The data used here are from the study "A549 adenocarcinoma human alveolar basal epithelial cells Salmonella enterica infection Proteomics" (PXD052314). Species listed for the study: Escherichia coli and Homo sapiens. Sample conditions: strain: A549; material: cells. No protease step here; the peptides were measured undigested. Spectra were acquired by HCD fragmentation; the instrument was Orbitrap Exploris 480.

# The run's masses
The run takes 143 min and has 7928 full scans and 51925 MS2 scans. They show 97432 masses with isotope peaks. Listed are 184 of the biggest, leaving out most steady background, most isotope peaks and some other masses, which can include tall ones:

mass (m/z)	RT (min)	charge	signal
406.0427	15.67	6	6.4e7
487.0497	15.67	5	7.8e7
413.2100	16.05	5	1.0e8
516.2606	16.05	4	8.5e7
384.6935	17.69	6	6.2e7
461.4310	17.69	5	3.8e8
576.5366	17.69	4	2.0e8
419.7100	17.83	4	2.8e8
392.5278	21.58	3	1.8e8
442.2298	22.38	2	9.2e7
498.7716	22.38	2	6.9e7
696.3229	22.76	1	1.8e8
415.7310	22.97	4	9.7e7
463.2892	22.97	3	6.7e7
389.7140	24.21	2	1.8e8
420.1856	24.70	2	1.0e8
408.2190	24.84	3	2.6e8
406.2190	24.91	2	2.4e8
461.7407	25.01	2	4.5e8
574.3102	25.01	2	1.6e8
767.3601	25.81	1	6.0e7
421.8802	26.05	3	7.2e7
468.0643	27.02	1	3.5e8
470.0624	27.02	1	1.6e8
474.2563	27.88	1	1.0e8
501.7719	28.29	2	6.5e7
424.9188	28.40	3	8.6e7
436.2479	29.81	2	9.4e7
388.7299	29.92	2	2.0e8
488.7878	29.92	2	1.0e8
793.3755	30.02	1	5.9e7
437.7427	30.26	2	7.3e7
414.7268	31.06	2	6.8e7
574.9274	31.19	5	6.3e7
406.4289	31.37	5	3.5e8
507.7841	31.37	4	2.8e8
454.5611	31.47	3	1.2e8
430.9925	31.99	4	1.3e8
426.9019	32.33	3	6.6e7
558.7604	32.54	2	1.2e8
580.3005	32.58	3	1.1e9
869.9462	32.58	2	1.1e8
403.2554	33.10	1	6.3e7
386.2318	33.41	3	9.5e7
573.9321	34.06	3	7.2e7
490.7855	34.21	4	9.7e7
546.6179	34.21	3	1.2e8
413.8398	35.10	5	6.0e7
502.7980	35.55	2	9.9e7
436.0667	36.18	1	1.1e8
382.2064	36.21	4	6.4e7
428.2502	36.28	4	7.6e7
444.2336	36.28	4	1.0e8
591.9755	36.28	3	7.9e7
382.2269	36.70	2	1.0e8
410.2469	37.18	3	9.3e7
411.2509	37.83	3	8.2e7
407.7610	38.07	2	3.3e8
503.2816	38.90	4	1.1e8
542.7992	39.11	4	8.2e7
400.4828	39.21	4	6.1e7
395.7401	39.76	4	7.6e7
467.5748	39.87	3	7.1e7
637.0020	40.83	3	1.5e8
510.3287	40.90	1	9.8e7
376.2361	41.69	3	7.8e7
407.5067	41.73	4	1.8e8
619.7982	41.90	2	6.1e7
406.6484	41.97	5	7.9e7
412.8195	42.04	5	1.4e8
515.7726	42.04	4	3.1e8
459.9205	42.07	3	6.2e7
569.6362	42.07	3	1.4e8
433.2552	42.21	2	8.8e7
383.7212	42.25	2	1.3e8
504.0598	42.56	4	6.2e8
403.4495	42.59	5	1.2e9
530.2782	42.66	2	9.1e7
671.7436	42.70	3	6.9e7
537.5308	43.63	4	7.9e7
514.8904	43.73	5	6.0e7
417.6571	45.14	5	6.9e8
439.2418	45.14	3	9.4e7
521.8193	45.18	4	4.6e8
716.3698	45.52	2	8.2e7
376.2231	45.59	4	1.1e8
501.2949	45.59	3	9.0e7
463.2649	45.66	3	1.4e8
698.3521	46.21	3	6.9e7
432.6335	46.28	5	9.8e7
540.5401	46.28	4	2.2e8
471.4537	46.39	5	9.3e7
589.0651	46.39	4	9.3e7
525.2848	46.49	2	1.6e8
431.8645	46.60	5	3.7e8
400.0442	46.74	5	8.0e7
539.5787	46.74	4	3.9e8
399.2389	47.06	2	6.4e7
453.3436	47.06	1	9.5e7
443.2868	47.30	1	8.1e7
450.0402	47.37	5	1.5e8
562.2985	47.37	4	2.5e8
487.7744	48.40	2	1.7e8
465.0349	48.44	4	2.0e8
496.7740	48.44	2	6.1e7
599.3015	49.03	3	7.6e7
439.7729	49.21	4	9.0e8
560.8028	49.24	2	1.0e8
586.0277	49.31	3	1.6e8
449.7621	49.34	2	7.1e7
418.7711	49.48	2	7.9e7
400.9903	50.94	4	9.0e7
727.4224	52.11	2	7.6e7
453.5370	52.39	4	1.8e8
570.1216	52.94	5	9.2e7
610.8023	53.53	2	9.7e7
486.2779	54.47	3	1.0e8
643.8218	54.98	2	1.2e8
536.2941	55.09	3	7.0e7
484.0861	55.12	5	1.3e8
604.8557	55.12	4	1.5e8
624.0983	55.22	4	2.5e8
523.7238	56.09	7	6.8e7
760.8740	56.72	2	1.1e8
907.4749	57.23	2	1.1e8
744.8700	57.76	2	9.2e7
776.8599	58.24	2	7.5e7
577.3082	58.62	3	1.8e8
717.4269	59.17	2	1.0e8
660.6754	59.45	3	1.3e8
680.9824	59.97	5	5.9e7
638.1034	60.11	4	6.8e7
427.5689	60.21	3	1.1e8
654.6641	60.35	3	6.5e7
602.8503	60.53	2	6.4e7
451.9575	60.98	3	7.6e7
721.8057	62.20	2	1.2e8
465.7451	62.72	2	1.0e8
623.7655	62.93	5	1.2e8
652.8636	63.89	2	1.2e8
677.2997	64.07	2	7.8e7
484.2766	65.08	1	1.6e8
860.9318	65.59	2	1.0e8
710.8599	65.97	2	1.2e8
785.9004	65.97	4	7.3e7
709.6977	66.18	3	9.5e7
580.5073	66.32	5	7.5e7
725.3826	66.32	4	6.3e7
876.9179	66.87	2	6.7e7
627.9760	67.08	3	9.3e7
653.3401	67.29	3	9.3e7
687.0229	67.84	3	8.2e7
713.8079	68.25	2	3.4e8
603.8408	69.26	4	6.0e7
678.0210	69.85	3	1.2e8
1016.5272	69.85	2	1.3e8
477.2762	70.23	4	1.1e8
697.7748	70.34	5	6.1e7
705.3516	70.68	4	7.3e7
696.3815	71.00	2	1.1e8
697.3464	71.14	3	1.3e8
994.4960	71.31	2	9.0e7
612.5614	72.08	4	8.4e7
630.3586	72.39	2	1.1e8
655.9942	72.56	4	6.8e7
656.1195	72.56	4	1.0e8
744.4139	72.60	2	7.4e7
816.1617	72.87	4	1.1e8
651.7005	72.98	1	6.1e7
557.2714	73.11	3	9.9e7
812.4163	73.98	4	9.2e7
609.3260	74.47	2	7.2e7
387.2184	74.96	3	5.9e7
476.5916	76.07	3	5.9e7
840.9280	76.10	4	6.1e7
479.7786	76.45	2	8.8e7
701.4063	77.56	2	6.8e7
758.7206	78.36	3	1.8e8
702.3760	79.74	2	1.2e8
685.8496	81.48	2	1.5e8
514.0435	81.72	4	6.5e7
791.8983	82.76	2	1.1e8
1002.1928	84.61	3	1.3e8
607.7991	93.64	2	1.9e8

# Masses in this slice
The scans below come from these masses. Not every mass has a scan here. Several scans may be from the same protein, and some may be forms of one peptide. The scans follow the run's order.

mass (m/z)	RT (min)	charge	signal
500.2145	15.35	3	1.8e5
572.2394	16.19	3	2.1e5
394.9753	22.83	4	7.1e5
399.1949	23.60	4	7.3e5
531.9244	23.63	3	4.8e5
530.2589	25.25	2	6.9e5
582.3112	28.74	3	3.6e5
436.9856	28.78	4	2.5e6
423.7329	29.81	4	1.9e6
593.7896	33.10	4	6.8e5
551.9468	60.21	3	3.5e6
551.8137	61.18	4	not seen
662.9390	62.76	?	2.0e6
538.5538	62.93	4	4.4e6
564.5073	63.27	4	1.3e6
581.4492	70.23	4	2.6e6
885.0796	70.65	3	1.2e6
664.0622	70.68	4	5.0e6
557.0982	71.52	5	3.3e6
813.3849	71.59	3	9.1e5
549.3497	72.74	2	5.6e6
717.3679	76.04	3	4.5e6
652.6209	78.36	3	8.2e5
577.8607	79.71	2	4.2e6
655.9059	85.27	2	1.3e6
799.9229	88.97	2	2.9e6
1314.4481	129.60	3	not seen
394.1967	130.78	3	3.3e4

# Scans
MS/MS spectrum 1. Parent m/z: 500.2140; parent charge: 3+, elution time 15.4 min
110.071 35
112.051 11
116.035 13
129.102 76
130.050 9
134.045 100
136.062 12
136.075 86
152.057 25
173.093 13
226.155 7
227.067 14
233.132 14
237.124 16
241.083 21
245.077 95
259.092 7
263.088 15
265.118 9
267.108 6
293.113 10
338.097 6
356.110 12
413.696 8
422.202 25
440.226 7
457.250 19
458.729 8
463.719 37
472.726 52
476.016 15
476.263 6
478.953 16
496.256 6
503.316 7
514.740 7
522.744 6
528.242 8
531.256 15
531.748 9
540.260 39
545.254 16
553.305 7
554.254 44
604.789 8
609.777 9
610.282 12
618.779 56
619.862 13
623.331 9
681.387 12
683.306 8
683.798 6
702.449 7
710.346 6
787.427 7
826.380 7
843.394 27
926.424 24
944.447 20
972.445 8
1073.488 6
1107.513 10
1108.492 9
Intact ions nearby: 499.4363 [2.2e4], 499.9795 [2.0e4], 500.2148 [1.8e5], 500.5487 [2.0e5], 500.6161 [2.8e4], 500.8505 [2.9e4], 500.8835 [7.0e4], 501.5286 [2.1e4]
Proposed sequence: KGRDPSSDTYEED (prob. 99%)
Peak assignments: 116.035 (y(1)-H2O); 134.045 (y(1)); 136.075 (imm(Y)); 237.124 (internal TY-CO); 241.083 (internal EE-H2O); 245.077 (y(2)-H2O); 259.092 (internal EE); 263.088 (y(2)); 265.118 (internal TY); 293.113 (internal YE); 413.696 (b(8)-NH3^2); 422.202 (b(8)^2); 440.226 (b(4)-NH3); 457.250 (b(4)); 463.719 (b(9)-H2O^2); 472.726 (b(9)^2); 545.254 (b(10)-H2O^2); 554.254 (b(10)^2); 609.777 (b(11)-H2O^2); 610.282 (b(11)-H2O^2 13C); 618.779 (b(11)^2); 623.331 (b(6)-H2O); 683.306 (b(12)^2); 710.346 (b(7)-H2O); 826.380 (b(8)-NH3); 843.394 (b(8)); 926.424 (b(9)-H2O); 944.447 (b(9)); 1107.513 (b(10))

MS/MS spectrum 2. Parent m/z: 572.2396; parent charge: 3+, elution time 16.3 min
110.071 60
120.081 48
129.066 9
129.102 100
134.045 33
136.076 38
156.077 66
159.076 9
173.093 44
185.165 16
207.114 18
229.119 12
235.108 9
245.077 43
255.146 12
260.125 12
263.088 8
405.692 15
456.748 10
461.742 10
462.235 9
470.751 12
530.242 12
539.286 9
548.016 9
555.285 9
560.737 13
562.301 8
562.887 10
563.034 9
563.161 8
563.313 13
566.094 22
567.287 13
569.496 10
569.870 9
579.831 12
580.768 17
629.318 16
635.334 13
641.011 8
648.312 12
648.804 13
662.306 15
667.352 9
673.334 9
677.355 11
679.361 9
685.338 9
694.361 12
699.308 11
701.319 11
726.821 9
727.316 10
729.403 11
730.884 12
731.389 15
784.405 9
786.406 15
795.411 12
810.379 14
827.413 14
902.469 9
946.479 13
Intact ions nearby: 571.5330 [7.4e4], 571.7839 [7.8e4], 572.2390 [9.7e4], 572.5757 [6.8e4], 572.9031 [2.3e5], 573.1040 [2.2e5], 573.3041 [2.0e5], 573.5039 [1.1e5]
Compared with scan 1, the neutral mass is about 216.08 Da heavier. Recurring here: that scan's y(1) and y(2). Moved by the same mass, divided by the ion's charge: that scan's b(4) to 673.334 (b(6) here), b(8)^2 to 530.242 (b(10)^2 here), b(9)^2 to 580.768 (b(11)^2 here), b(10)^2 to 662.306 (b(12)^2 here), b(11)^2 to 726.821 (b(13)^2 here).
Proposed sequence: TDKGRDPSSDTYEED (prob. 99%)
Peak assignments: 134.045 (y(1)); 136.076 (imm(Y)); 173.093 (b(3)^2); 245.077 (y(2)-H2O); 263.088 (y(2)); 530.242 (b(10)^2); 580.768 (b(11)^2); 662.306 (b(12)^2); 673.334 (b(6)); 726.821 (b(13)^2); 727.316 (b(13)^2 13C)

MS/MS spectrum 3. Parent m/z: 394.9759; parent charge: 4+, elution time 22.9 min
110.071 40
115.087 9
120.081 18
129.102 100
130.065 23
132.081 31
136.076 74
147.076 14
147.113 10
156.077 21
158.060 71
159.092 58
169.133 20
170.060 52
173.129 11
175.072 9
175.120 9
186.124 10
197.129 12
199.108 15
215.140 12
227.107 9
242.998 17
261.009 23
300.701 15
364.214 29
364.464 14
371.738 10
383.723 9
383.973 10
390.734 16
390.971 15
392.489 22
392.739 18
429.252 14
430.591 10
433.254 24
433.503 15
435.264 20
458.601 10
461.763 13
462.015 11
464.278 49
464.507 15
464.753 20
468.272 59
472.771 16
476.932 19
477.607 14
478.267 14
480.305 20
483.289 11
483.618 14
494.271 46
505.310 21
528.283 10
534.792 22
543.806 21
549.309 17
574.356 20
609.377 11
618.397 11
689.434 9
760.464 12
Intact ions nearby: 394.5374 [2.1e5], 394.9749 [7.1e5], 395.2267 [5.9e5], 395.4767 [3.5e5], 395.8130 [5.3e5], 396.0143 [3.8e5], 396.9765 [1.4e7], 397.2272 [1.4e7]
Proposed sequence: WSSEKAKAALKRTT (prob. 99%)
Peak assignments: 159.092 (imm(W)); 300.701 (y(5)-H2O^2); 371.738 (y(7)-H2O^2); 435.264 (y(12)^3); 464.278 (y(13)^3); 480.305 (y(9)^2); 505.310 (y(4)); 528.283 (b(10)-NH3^2); 618.397 (y(5)); 689.434 (y(6)); 760.464 (y(7))

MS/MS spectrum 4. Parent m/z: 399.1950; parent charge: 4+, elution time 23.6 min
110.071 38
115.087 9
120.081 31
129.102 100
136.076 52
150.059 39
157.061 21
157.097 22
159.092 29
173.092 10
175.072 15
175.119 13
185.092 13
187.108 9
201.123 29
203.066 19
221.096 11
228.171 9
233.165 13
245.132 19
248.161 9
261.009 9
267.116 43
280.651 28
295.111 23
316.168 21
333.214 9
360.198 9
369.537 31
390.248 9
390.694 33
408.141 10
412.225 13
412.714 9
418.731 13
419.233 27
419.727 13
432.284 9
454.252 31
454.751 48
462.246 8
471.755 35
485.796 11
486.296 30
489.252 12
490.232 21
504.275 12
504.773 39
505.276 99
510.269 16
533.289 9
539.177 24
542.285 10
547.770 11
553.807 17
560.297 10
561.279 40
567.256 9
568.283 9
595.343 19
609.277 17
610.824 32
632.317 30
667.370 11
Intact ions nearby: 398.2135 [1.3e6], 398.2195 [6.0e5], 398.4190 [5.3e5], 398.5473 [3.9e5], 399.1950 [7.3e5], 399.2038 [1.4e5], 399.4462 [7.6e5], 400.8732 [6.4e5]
Proposed sequence: MYEDISQDHVKKT (prob. 90%)
Peak assignments: 110.071 (imm(H)); 136.076 (imm(Y)); 248.161 (y(2)); 267.116 (a(2)); 295.111 (b(2)); 419.233 (y(7)-H2O^2); 419.727 (y(7)-NH3^2); 471.755 (y(8)^2); 539.177 (b(4))

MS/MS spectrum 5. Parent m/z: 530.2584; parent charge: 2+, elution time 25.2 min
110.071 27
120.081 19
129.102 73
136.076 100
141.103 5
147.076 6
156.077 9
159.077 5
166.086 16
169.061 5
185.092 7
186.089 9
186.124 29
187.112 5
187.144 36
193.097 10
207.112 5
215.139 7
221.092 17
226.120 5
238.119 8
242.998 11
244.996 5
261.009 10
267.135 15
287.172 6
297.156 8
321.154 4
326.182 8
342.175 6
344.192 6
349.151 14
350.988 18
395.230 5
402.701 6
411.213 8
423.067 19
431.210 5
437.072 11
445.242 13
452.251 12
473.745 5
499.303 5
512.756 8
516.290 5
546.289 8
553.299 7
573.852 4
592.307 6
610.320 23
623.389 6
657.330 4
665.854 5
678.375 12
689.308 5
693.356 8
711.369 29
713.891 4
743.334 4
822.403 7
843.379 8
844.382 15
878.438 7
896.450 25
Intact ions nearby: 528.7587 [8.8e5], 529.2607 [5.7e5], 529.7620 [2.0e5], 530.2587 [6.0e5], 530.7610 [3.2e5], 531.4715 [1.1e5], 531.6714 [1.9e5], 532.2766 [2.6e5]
Proposed sequence: unknown

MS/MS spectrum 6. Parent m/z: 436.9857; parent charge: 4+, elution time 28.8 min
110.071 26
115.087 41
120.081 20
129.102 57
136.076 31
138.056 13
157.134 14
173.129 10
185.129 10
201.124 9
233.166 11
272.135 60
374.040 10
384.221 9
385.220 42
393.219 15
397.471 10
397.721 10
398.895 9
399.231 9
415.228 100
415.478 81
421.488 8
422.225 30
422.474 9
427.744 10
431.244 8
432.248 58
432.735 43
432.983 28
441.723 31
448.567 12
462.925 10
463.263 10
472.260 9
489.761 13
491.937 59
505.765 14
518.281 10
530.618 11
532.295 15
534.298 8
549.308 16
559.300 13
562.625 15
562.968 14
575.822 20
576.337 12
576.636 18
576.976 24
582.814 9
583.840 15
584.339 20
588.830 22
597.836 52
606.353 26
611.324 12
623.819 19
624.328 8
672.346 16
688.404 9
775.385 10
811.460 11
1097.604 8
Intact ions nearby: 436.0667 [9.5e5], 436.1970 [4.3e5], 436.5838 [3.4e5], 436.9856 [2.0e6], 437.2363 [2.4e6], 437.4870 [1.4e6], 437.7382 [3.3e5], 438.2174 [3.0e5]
Proposed sequence: RDLPERDQFRVRAS (prob. 90%)
Peak assignments: 120.081 (imm(F)); 272.135 (b(2)); 385.220 (b(3)); 415.228 (y(4)-NH3); 432.735 (precursor-NH3^4); 432.983 (precursor-NH3^4 13C); 441.723 (b(7)^2); 489.761 (y(8)^2); 491.937 (y(12)^3); 559.300 (y(9)-NH3^2); 611.324 (b(5)); 623.819 (y(10)-NH3^2); 672.346 (y(11)-NH3^2)

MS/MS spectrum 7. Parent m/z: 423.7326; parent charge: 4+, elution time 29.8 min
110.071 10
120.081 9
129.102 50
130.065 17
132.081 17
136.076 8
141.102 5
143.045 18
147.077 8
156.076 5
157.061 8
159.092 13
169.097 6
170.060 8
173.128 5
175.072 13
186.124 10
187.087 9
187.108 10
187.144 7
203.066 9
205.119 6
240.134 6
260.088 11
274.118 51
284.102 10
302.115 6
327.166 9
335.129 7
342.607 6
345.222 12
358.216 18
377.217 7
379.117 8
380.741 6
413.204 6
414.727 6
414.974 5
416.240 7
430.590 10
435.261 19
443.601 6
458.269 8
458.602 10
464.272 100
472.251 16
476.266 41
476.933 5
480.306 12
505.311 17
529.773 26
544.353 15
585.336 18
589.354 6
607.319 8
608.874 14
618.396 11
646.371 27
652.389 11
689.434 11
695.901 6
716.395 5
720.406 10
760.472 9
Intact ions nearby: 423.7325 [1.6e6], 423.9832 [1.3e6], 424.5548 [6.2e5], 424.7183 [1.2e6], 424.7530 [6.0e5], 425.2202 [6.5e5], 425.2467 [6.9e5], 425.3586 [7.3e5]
Against scan 3, this peptide measures about 115.03 Da heavier. The peaks in common include scan 3's y(4), y(5), y(6), y(7), y(9)^2, y(12)^3 and y(13)^3.
Proposed sequence: DWSSEKAKAALKRTT (prob. 99%)
Peak assignments: 159.092 (imm(W)); 274.118 (a(2)); 284.102 (b(2)-H2O); 302.115 (b(2)); 345.222 (y(6)^2); 377.217 (y(3)); 380.741 (y(7)^2); 435.261 (y(12)^3); 464.272 (y(13)^3); 480.306 (y(9)^2); 505.311 (y(4)); 544.353 (y(10)^2); 608.874 (y(11)^2); 618.396 (y(5)); 652.389 (y(12)^2); 689.434 (y(6)); 695.901 (y(13)^2); 760.472 (y(7))
Apparently also in the isolation window: SDGIMVAR (2+), giving 203.066 (b(2)); 260.088 (b(3)); 476.266 (y(4)); 589.354 (y(5)); 646.371 (y(6))

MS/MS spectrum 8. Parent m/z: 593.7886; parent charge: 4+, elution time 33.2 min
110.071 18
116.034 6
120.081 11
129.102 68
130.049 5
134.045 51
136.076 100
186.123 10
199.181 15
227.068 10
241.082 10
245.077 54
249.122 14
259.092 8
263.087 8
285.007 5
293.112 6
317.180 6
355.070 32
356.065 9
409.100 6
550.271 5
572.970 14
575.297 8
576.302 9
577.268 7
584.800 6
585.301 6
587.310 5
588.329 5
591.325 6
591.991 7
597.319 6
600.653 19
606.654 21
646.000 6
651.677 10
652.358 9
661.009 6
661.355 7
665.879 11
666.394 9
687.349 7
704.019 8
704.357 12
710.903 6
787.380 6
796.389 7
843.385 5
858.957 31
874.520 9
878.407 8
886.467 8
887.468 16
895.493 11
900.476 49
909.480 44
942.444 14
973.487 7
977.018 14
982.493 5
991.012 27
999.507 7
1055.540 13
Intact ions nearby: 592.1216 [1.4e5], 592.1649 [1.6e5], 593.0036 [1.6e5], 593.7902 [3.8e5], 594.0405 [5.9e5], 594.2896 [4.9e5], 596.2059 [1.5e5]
Against scan 2, this peptide measures about 657.43 Da heavier. The peaks in common include that scan's y(1) and y(2). Shifted by that mass, divided by the ion's charge: scan 2's b(10)^2 to 858.957 (b(15)^2 here), b(11)^2 to 909.480 (b(16)^2 here), b(12)^2 to 991.012 (b(17)^2 here), b(13)^2 to 1055.540 (b(18)^2 here).
Proposed sequence: LLKFRTDKGRDPSSDTYEED (prob. 90%)
Peak assignments: 116.034 (y(1)-H2O); 120.081 (imm(F)); 134.045 (y(1)); 136.076 (imm(Y)); 186.123 (internal KG); 199.181 (a(2)); 241.082 (internal EE-H2O); 245.077 (y(2)-H2O); 259.092 (internal EE); 263.087 (y(2)); 293.112 (internal YE); 572.970 (b(15)^3); 606.654 (b(16)^3); 661.009 (b(17)^3); 665.879 (b(11)^2); 704.019 (b(18)^3); 704.357 (b(18)^3 13C); 858.957 (b(15)^2); 874.520 (b(7)); 900.476 (b(16)-H2O^2); 909.480 (b(16)^2); 982.493 (b(17)-NH3^2); 991.012 (b(17)^2); 1055.540 (b(18)^2)

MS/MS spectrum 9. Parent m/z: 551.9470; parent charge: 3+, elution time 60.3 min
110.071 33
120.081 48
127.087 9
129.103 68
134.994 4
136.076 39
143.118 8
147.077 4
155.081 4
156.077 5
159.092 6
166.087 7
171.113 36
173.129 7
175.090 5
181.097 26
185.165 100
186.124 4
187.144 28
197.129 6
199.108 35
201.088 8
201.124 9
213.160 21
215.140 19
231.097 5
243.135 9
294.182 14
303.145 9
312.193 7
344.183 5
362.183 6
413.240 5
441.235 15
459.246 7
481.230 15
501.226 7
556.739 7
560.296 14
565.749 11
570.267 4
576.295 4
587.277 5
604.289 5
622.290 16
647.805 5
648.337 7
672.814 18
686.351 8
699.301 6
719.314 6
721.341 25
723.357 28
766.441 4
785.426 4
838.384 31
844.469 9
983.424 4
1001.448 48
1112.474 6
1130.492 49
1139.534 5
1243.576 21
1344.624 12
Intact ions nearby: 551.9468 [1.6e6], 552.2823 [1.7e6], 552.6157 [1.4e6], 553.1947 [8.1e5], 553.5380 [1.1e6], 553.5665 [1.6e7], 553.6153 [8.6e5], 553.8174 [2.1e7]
Proposed sequence: VIPTIEYDYTRHF (prob. 99%)
Peak assignments: 110.071 (imm(H)); 120.081 (imm(F)); 136.076 (imm(Y)); 166.087 (y(1)); 171.113 (internal PT-CO); 181.097 (internal PT-H2O); 185.165 (a(2)); 187.144 (internal TI-CO); 197.129 (internal TI-H2O); 199.108 (internal PT); 213.160 (b(2)); 215.140 (internal TI); 243.135 (internal IE); 294.182 (internal IPT-H2O); 303.145 (y(2)); 312.193 (internal IPT); 344.183 (internal TIE); 362.183 (y(5)^2); 441.235 (y(3)-H2O); 459.246 (y(3)); 481.230 (y(11)^3); 501.226 (y(7)^2); 556.739 (y(8)-H2O^2); 560.296 (y(4)); 565.749 (y(8)^2); 622.290 (y(9)^2); 672.814 (y(10)^2); 721.341 (y(11)^2); 723.357 (y(5)); 838.384 (y(6)); 1001.448 (y(7)); 1112.474 (y(8)-H2O); 1130.492 (y(8)); 1243.576 (y(9)); 1344.624 (y(10))

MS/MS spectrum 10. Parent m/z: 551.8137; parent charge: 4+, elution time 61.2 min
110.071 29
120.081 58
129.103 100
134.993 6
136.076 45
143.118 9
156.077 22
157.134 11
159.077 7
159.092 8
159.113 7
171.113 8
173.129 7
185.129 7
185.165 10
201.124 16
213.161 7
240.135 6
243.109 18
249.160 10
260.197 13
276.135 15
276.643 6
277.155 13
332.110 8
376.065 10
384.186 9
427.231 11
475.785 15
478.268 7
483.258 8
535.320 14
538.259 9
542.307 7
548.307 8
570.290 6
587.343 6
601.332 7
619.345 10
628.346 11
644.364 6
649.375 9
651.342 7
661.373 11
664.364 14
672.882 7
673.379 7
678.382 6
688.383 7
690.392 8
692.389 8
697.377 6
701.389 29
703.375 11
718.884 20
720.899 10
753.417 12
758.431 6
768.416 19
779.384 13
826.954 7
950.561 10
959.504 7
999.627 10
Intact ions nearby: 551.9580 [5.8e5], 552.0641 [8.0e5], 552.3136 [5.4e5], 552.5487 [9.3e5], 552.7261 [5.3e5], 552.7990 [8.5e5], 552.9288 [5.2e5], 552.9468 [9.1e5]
Proposed sequence: ASYLLAALGGNSSPSAKDIKKI (prob. 90%)
Peak assignments: 136.076 (imm(Y)); 159.077 (b(2)); 260.197 (y(2)); 535.320 (y(10)-NH3^2); 548.307 (b(5)); 587.343 (y(11)^2); 601.332 (b(6)-H2O); 619.345 (b(6)); 644.364 (y(12)^2); 664.364 (y(13)-NH3^2); 672.882 (y(13)^2); 673.379 (y(13)^2 13C); 690.392 (b(7)); 692.389 (y(14)-H2O^2); 701.389 (y(14)^2); 999.627 (y(9))

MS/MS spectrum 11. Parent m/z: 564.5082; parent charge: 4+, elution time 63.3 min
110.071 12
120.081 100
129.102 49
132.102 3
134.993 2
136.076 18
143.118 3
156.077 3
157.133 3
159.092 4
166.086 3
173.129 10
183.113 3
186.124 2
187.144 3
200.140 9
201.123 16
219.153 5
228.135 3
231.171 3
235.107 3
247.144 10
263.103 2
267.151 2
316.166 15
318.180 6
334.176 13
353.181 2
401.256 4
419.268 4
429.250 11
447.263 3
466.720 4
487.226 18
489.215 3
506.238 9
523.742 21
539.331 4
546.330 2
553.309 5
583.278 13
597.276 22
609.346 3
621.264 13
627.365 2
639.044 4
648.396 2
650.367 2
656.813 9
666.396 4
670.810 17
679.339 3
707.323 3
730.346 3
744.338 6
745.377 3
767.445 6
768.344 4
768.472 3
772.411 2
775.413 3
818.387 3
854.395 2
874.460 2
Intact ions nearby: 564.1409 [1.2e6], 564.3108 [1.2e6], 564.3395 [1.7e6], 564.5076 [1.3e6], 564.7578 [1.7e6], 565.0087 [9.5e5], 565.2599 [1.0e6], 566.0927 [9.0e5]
Proposed sequence: SQRDPPHNNFFFFDGMKGN (prob. 99%)
Peak assignments: 110.071 (imm(H)); 120.081 (imm(F)); 186.124 (internal KG); 235.107 (internal FD-CO); 263.103 (internal FD); 318.180 (y(3)); 466.720 (b(8)^2); 487.226 (b(4)); 489.215 (y(5)-NH3); 506.238 (y(5)); 523.742 (b(9)^2); 597.276 (b(10)^2); 621.264 (y(6)); 670.810 (b(11)^2); 707.323 (internal PPHNNF); 744.338 (b(12)^2); 818.387 (b(7))

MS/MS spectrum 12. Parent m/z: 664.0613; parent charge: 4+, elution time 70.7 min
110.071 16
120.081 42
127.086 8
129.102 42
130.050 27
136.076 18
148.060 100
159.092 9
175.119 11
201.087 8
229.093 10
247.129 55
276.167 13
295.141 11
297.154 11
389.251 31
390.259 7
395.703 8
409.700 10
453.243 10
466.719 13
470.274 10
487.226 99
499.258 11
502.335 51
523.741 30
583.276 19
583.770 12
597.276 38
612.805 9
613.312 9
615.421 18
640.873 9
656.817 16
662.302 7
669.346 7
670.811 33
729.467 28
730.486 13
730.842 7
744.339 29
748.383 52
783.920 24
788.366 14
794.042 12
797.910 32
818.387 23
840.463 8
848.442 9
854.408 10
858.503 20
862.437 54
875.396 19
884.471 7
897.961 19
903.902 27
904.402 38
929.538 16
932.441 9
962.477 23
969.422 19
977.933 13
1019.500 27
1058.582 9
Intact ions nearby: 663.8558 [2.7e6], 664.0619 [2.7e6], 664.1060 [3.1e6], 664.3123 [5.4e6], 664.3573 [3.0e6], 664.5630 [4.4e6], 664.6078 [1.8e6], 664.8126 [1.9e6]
Against scan 11, this peptide measures about 398.21 Da heavier. The peaks in common include scan 11's b(4), b(7), b(8)^2, b(9)^2, b(10)^2, b(11)^2 and b(12)^2.
Proposed sequence: SQRDPPHNNFFFFDGMKGNGIVE (prob. 99%)
Peak assignments: 110.071 (imm(H)); 120.081 (imm(F)); 130.050 (y(1)-H2O); 148.060 (y(1)); 229.093 (internal NN); 247.129 (y(2)); 409.700 (b(7)^2); 466.719 (b(8)^2); 487.226 (b(4)); 523.741 (b(9)^2); 583.770 (y(11)^2); 597.276 (b(10)^2); 662.302 (b(11)-NH3^2); 670.811 (b(11)^2); 730.842 (y(13)^2); 744.339 (b(12)^2); 818.387 (b(7)); 875.396 (b(14)^2); 903.902 (b(15)^2); 904.402 (b(15)^2 13C); 932.441 (b(8)); 969.422 (b(16)^2)

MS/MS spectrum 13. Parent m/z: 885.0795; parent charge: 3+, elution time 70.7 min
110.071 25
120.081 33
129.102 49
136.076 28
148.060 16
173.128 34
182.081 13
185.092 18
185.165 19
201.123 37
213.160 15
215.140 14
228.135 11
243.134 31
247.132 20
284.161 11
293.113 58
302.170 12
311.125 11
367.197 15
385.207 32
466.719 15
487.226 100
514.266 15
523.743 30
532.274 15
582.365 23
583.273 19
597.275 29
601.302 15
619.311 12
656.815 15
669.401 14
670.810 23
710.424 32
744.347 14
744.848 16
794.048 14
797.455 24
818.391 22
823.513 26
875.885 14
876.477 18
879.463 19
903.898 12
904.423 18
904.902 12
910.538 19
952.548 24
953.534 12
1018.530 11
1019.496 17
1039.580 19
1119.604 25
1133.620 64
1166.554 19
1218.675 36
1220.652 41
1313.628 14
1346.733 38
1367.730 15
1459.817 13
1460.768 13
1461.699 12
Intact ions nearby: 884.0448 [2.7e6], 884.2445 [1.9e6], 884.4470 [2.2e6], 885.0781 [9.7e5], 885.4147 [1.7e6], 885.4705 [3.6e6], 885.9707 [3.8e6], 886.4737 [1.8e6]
Same neutral mass as scan 12, in a different charge state and at about the same time. The peaks in common include scan 12's b(8)^2, b(9)^2, b(10)^2, b(11)^2, b(12)^2, b(15)^2, y(1) and y(2).
Proposed sequence: SQRDPPHNNFFFFDGMKGNGIVE (prob. 99%)
Peak assignments: 110.071 (imm(H)); 120.081 (imm(F)); 148.060 (y(1)); 247.132 (y(2)); 466.719 (b(8)^2); 487.226 (b(4)); 523.743 (b(9)^2); 597.275 (b(10)^2); 670.810 (b(11)^2); 744.347 (b(12)^2); 744.848 (b(12)^2 13C); 818.391 (b(7)); 903.898 (b(15)^2); 1019.496 (y(10)); 1166.554 (y(11)); 1313.628 (y(12))

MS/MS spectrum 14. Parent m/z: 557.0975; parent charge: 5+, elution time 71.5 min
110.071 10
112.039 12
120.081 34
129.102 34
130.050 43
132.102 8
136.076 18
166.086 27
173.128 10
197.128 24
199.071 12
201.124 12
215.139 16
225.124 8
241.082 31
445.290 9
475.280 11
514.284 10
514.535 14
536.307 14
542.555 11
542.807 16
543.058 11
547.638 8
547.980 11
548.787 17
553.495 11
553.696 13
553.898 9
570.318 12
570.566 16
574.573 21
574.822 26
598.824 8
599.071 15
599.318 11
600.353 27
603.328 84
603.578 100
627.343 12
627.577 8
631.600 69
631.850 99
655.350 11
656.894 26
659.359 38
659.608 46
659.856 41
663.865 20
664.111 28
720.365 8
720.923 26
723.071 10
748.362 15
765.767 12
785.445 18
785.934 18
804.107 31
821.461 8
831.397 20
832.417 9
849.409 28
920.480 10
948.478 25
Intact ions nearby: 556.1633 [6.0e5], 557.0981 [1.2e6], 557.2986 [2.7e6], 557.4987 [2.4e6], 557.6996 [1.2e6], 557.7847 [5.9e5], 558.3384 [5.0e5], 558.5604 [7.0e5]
Proposed sequence: [+42.0106]-SELDQLRQEAEQLKNQIRDARKA (prob. 99%)
Peak assignments: 130.050 (b(1)); 201.124 (y(2)-NH3); 241.082 (b(2)-H2O); 445.290 (y(4)); 536.307 (y(9)^2); 547.638 (y(14)^3); 553.495 (precursor-H2O^5); 553.696 (precursor-NH3^5); 553.898 (precursor-NH3^5 13C); 600.353 (y(10)^2); 656.894 (y(11)^2); 720.923 (y(12)^2); 723.071 (y(18)^3); 765.767 (y(19)^3); 785.445 (y(13)^2); 804.107 (y(20)^3)

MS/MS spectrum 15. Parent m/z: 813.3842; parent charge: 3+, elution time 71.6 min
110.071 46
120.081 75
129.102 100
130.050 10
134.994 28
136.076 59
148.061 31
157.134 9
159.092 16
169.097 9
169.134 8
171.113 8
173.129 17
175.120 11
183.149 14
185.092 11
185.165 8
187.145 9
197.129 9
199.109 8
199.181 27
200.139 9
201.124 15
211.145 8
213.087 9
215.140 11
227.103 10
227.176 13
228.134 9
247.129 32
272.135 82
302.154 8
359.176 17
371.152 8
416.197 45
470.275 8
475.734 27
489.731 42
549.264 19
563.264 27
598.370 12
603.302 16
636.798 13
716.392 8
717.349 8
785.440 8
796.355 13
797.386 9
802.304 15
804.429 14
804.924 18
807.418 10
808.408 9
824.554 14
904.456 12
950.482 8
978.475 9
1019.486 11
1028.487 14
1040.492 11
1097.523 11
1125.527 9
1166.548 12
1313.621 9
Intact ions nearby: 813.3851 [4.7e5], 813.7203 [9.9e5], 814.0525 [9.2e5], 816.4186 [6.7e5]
Compared with scan 12, this peptide measures about 215.09 Da lighter. The peaks in common include that scan's y(1) and y(2). Shifted by that mass, divided by the ion's charge: scan 12's b(4) to 272.135 (b(2) here), b(7) to 603.302 (b(5) here), b(7)^2 to 302.154 (b(5)^2 here), b(8) to 717.349 (b(6) here), b(8)^2 to 359.176 (b(6)^2 here).
Proposed sequence: RDPPHNNFFFFDGMKGNGIVE (prob. 99%)
Peak assignments: 110.071 (imm(H)); 120.081 (imm(F)); 130.050 (y(1)-H2O); 148.061 (y(1)); 171.113 (internal GI); 185.092 (internal DP-CO); 213.087 (internal DP); 247.129 (y(2)); 272.135 (b(2)); 302.154 (b(5)^2); 359.176 (b(6)^2); 416.197 (b(7)^2); 489.731 (b(8)^2); 563.264 (b(9)^2); 603.302 (b(5)); 636.798 (b(10)^2); 716.392 (y(7)); 717.349 (b(6)); 796.355 (b(13)^2); 904.456 (y(9)); 1019.486 (y(10)); 1097.523 (a(9)); 1125.527 (b(9)); 1166.548 (y(11)); 1313.621 (y(12))

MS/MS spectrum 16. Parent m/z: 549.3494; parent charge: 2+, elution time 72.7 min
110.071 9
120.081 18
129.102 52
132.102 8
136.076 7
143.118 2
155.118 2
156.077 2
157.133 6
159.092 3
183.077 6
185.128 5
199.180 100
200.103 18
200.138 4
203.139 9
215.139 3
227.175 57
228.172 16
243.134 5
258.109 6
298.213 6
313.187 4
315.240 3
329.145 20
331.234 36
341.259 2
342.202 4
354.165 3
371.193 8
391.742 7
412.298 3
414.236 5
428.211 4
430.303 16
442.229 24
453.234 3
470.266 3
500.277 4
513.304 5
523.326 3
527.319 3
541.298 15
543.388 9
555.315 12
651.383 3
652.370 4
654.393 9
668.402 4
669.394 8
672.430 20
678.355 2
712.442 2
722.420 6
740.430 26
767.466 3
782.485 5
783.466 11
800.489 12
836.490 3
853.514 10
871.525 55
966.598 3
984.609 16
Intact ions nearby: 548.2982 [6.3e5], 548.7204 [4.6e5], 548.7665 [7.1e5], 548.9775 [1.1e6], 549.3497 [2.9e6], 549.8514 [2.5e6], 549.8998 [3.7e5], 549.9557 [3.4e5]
Proposed sequence: ILAQEIVKAL (prob. 99%)
Peak assignments: 132.102 (y(1)); 185.128 (y(2)-H2O); 199.180 (a(2)); 200.103 (internal AQ); 200.138 (internal KA); 203.139 (y(2)); 215.139 (internal EI-CO); 227.175 (b(2)); 228.172 (internal VK); 243.134 (internal EI); 258.109 (internal QE); 298.213 (b(3)); 313.187 (internal LAQ); 329.145 (internal AQE); 331.234 (y(3)); 342.202 (internal EIV); 371.193 (internal QEI); 391.742 (y(7)-H2O^2); 430.303 (y(4)); 442.229 (internal LAQE); 527.319 (a(5)); 543.388 (y(5)); 555.315 (b(5)); 668.402 (b(6)); 672.430 (y(6)); 767.466 (b(7)); 782.485 (y(7)-H2O); 783.466 (y(7)-NH3); 800.489 (y(7)); 853.514 (y(8)-H2O); 871.525 (y(8)); 966.598 (b(9)); 984.609 (y(9))

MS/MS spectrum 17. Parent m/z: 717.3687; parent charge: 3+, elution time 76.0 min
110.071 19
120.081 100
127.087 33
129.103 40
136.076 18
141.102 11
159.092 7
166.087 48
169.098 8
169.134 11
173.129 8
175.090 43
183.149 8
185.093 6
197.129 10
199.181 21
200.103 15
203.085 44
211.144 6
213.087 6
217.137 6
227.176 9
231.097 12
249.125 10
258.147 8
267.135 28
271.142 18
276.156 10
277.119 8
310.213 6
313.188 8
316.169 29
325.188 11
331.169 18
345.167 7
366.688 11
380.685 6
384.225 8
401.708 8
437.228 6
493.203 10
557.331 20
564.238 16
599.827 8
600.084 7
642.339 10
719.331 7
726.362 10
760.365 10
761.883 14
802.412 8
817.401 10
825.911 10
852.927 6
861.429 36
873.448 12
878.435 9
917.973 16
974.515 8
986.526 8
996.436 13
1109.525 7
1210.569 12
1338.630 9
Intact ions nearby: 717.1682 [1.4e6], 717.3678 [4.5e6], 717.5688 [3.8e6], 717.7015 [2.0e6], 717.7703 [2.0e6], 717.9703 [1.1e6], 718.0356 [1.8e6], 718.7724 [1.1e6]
Proposed sequence: AMLIAQALQTINYGRDDEK (prob. 99%)
Peak assignments: 129.103 (y(1)-H2O); 136.076 (imm(Y)); 175.090 (a(2)); 203.085 (b(2)); 258.147 (y(2)-H2O); 271.142 (internal AQA); 276.156 (y(2)); 313.188 (internal IAQ); 316.169 (b(3)); 384.225 (internal IAQA); 719.331 (y(6)); 726.362 (y(12)^2); 761.883 (y(13)^2); 817.401 (y(14)-NH3^2); 825.911 (y(14)^2); 852.927 (y(15)-NH3^2); 861.429 (y(15)^2); 917.973 (y(16)^2); 974.515 (y(17)^2); 996.436 (y(8)); 1109.525 (y(9)); 1210.569 (y(10)); 1338.630 (y(11))

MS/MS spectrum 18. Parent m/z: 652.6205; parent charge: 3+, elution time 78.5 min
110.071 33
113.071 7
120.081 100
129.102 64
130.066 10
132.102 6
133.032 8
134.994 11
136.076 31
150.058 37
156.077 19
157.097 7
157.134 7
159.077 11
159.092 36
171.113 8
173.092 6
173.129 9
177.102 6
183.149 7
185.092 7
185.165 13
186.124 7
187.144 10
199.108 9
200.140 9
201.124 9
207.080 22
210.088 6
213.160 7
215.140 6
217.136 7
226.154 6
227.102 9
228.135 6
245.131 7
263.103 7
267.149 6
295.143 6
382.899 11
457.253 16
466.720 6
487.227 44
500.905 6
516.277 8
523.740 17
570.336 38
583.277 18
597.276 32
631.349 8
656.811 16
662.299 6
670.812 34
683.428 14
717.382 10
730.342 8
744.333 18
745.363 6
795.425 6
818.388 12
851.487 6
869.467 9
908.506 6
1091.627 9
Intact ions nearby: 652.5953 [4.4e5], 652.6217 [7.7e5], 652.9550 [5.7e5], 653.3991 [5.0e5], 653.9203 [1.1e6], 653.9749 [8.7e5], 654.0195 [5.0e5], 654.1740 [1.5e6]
Against scan 11, the neutral mass is about 299.16 Da lighter. Shared peaks include that scan's b(4), b(7), b(8)^2, b(9)^2, b(10)^2 and b(11)^2. Moved by the same mass: that scan's y(5) to 207.080 (y(2) here).
Proposed sequence: SQRDPPHNNFFFFDGM (prob. 99%)
Peak assignments: 110.071 (imm(H)); 120.081 (imm(F)); 150.058 (y(1)); 207.080 (y(2)); 466.720 (b(8)^2); 487.227 (b(4)); 523.740 (b(9)^2); 597.276 (b(10)^2); 662.299 (b(11)-NH3^2); 670.812 (b(11)^2); 818.388 (b(7))

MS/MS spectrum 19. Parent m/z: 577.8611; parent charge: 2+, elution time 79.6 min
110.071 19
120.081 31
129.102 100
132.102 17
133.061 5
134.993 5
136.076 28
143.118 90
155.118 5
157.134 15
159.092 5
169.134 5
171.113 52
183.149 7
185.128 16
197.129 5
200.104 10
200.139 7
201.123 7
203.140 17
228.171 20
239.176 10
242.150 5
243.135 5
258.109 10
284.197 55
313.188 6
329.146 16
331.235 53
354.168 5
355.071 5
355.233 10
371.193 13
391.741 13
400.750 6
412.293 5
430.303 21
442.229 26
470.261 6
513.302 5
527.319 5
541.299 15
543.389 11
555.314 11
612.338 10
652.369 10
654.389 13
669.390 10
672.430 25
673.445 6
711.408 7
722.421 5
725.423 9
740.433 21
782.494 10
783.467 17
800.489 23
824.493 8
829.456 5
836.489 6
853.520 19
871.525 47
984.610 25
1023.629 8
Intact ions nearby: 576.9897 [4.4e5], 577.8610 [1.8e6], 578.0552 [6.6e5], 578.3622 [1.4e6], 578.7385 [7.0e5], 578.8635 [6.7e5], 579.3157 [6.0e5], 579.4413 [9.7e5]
Relative to scan 16, this peptide measures about 57.02 Da heavier. Shared peaks include that scan's y(2), y(3), y(4), y(5), y(6), y(7), y(8) and y(9). Shifted by that mass: scan 16's b(2) to 284.197 (b(3) here), b(3) to 355.233 (b(4) here), b(5) to 612.338 (b(6) here), b(6) to 725.423 (b(7) here), b(7) to 824.493 (b(8) here).
Proposed sequence: GILAQEIVKAL (prob. 99%)
Peak assignments: 132.102 (y(1)); 143.118 (a(2)); 171.113 (b(2)); 185.128 (y(2)-H2O); 200.104 (internal AQ); 200.139 (internal KA); 203.140 (y(2)); 228.171 (internal VK); 243.135 (internal EI); 258.109 (internal QE); 284.197 (b(3)); 313.188 (internal LAQ); 329.146 (internal AQE); 331.235 (y(3)); 355.233 (b(4)); 371.193 (internal QEI); 391.741 (y(7)-H2O^2); 400.750 (y(7)^2); 412.293 (y(4)-H2O); 430.303 (y(4)); 442.229 (internal LAQE); 470.261 (internal QEIV); 543.389 (y(5)); 612.338 (b(6)); 672.430 (y(6)); 725.423 (b(7)); 783.467 (y(7)-NH3); 800.489 (y(7)); 824.493 (b(8)); 853.520 (y(8)-H2O); 871.525 (y(8)); 984.610 (y(9)); 1023.629 (b(10))

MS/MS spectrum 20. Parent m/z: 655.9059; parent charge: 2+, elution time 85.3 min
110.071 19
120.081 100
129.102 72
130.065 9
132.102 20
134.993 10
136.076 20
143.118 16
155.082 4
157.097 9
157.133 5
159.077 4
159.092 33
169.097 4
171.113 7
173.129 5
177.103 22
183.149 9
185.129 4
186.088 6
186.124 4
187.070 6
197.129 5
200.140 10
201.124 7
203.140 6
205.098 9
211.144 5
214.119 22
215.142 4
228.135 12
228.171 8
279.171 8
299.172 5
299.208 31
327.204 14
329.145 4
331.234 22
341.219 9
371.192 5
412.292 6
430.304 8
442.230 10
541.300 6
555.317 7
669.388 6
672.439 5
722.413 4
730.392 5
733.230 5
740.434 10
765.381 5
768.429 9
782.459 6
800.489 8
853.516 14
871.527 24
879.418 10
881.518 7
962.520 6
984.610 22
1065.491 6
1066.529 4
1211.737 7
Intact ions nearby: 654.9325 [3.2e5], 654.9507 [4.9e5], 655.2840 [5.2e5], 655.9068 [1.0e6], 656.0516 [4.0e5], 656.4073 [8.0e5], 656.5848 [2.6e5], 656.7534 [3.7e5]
Compared with scan 19, this peptide measures about 156.09 Da heavier. Shared peaks include that scan's y(1), y(2), y(3), y(4), y(7), y(8) and y(9). Moved by the same mass: that scan's b(2) to 327.204 (b(4) here), b(6) to 768.429 (b(8) here), b(7) to 881.518 (b(9) here).
Proposed sequence: VGGILAQEIVKAL (prob. 99%)
Peak assignments: 129.102 (a(2)); 132.102 (y(1)); 157.097 (b(2)); 185.129 (y(2)-H2O); 186.124 (a(3)); 203.140 (y(2)); 214.119 (b(3)); 228.135 (internal GGI); 299.208 (a(4)); 327.204 (b(4)); 329.145 (internal AQE); 331.234 (y(3)); 341.219 (internal GGIL); 371.192 (internal QEI); 412.292 (y(4)-H2O); 430.304 (y(4)); 442.230 (internal LAQE); 740.434 (a(8)); 768.429 (b(8)); 800.489 (y(7)); 853.516 (y(8)-H2O); 871.527 (y(8)); 881.518 (b(9)); 984.610 (y(9)); 1211.737 (y(12))

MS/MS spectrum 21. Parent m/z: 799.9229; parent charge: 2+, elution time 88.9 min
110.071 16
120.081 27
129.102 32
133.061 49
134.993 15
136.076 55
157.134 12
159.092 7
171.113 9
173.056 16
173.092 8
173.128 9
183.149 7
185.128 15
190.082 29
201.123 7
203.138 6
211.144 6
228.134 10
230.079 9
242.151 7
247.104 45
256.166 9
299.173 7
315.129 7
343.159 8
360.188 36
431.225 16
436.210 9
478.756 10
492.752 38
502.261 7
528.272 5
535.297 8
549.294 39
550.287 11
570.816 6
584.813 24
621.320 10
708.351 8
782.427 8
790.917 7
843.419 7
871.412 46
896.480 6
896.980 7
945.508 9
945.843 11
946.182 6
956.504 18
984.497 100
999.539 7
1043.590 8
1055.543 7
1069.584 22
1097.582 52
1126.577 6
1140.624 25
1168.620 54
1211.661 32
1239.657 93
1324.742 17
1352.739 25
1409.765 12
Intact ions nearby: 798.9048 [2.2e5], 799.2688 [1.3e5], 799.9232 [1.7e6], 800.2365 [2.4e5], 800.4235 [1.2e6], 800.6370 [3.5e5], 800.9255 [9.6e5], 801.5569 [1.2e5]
Proposed sequence: MRYVASYLLAALGGN (prob. 99%)
Peak assignments: 133.061 (y(1)); 136.076 (imm(Y)); 157.134 (internal LA-CO); 171.113 (internal VA); 173.056 (y(2)-NH3); 185.128 (internal LA); 190.082 (y(2)); 228.134 (internal LGG); 230.079 (y(3)-NH3); 242.151 (internal ALG); 247.104 (y(3)); 256.166 (internal LAA); 299.173 (internal ALGG); 343.159 (y(4)-NH3); 360.188 (y(4)); 431.225 (y(5)); 436.210 (b(7)^2); 492.752 (b(8)^2); 502.261 (y(6)); 549.294 (b(9)^2); 584.813 (b(10)^2); 621.320 (b(5)); 708.351 (b(6)); 790.917 (precursor-H2O^2); 843.419 (a(7)); 871.412 (b(7)); 956.504 (a(8)); 984.497 (b(8)); 1069.584 (a(9)); 1097.582 (b(9)); 1140.624 (a(10)); 1168.620 (b(10)); 1211.661 (a(11)); 1239.657 (b(11)); 1324.742 (a(12)); 1352.739 (b(12)); 1409.765 (b(13))

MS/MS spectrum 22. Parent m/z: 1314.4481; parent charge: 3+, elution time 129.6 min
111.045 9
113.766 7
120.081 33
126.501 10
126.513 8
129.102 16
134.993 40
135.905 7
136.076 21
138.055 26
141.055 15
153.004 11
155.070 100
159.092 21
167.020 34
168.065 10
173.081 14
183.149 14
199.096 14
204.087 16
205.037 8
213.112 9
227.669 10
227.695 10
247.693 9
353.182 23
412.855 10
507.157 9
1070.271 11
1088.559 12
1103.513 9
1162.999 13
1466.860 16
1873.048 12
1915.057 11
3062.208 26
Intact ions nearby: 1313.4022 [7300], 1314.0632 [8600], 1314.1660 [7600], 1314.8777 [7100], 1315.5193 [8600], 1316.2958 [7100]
Proposed sequence: no reliable match

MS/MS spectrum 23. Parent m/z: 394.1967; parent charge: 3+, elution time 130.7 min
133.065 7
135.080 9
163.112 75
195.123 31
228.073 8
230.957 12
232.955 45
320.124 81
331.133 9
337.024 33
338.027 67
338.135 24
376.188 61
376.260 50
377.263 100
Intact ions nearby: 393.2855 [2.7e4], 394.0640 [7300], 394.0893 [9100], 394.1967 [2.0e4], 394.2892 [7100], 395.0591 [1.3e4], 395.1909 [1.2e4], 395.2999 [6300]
Proposed sequence: none found

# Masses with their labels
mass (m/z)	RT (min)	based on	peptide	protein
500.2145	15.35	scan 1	KGRDPSSDTYEED	SAE1
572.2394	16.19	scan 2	TDKGRDPSSDTYEED	SAE1
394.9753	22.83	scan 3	WSSEKAKAALKRTT	SAE1
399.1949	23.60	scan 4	MYEDISQDHVKKT	ATG3
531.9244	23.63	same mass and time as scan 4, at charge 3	MYEDISQDHVKKT	ATG3
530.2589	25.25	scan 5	unknown	-
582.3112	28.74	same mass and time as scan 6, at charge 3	RDLPERDQFRVRAS	IMP3
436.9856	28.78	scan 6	RDLPERDQFRVRAS	IMP3
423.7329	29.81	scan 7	DWSSEKAKAALKRTT	SAE1
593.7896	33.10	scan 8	LLKFRTDKGRDPSSDTYEED	SAE1
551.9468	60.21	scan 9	VIPTIEYDYTRHF	ATG3
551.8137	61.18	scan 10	ASYLLAALGGNSSPSAKDIKKI	RPLP2
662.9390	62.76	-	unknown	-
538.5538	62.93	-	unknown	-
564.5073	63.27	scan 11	SQRDPPHNNFFFFDGMKGN	SAE1
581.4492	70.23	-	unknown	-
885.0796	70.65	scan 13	SQRDPPHNNFFFFDGMKGNGIVE	SAE1
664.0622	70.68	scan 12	SQRDPPHNNFFFFDGMKGNGIVE	SAE1
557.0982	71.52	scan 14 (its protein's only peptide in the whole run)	[+42.0106]-SELDQLRQEAEQLKNQIRDARKA	GNB1 (rests on one peptide)
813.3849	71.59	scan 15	RDPPHNNFFFFDGMKGNGIVE	SAE1
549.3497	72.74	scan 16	ILAQEIVKAL	SAE1
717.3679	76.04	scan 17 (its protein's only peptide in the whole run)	AMLIAQALQTINYGRDDEK	IMPA2 (rests on one peptide)
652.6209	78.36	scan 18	SQRDPPHNNFFFFDGM	SAE1
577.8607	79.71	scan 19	GILAQEIVKAL	SAE1
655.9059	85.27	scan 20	VGGILAQEIVKAL	SAE1
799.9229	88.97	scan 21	MRYVASYLLAALGGN	RPLP2
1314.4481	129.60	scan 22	unknown	-
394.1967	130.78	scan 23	unknown	-

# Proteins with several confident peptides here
- Scans 1, 2, 3, 7, 8, 11, 12, 13, 15, 16, 18, 19 and 20: 12 peptides of SUMO-activating enzyme subunit 1 (SAE1, Q9UBE0). These scans cover residues 223-237, 246-265 and 306-341 of its 346 residues.
- Scans 4 and 9: 2 peptides of Ubiquitin-like-conjugating enzyme ATG3 (ATG3, Q9NT62). These scans cover residues 232-244 and 300-312 of its 314 residues.
- Scans 10 and 21: 2 peptides of Large ribosomal subunit protein P2 (RPLP2, P05387). These scans cover residues 1-26 of its 115 residues.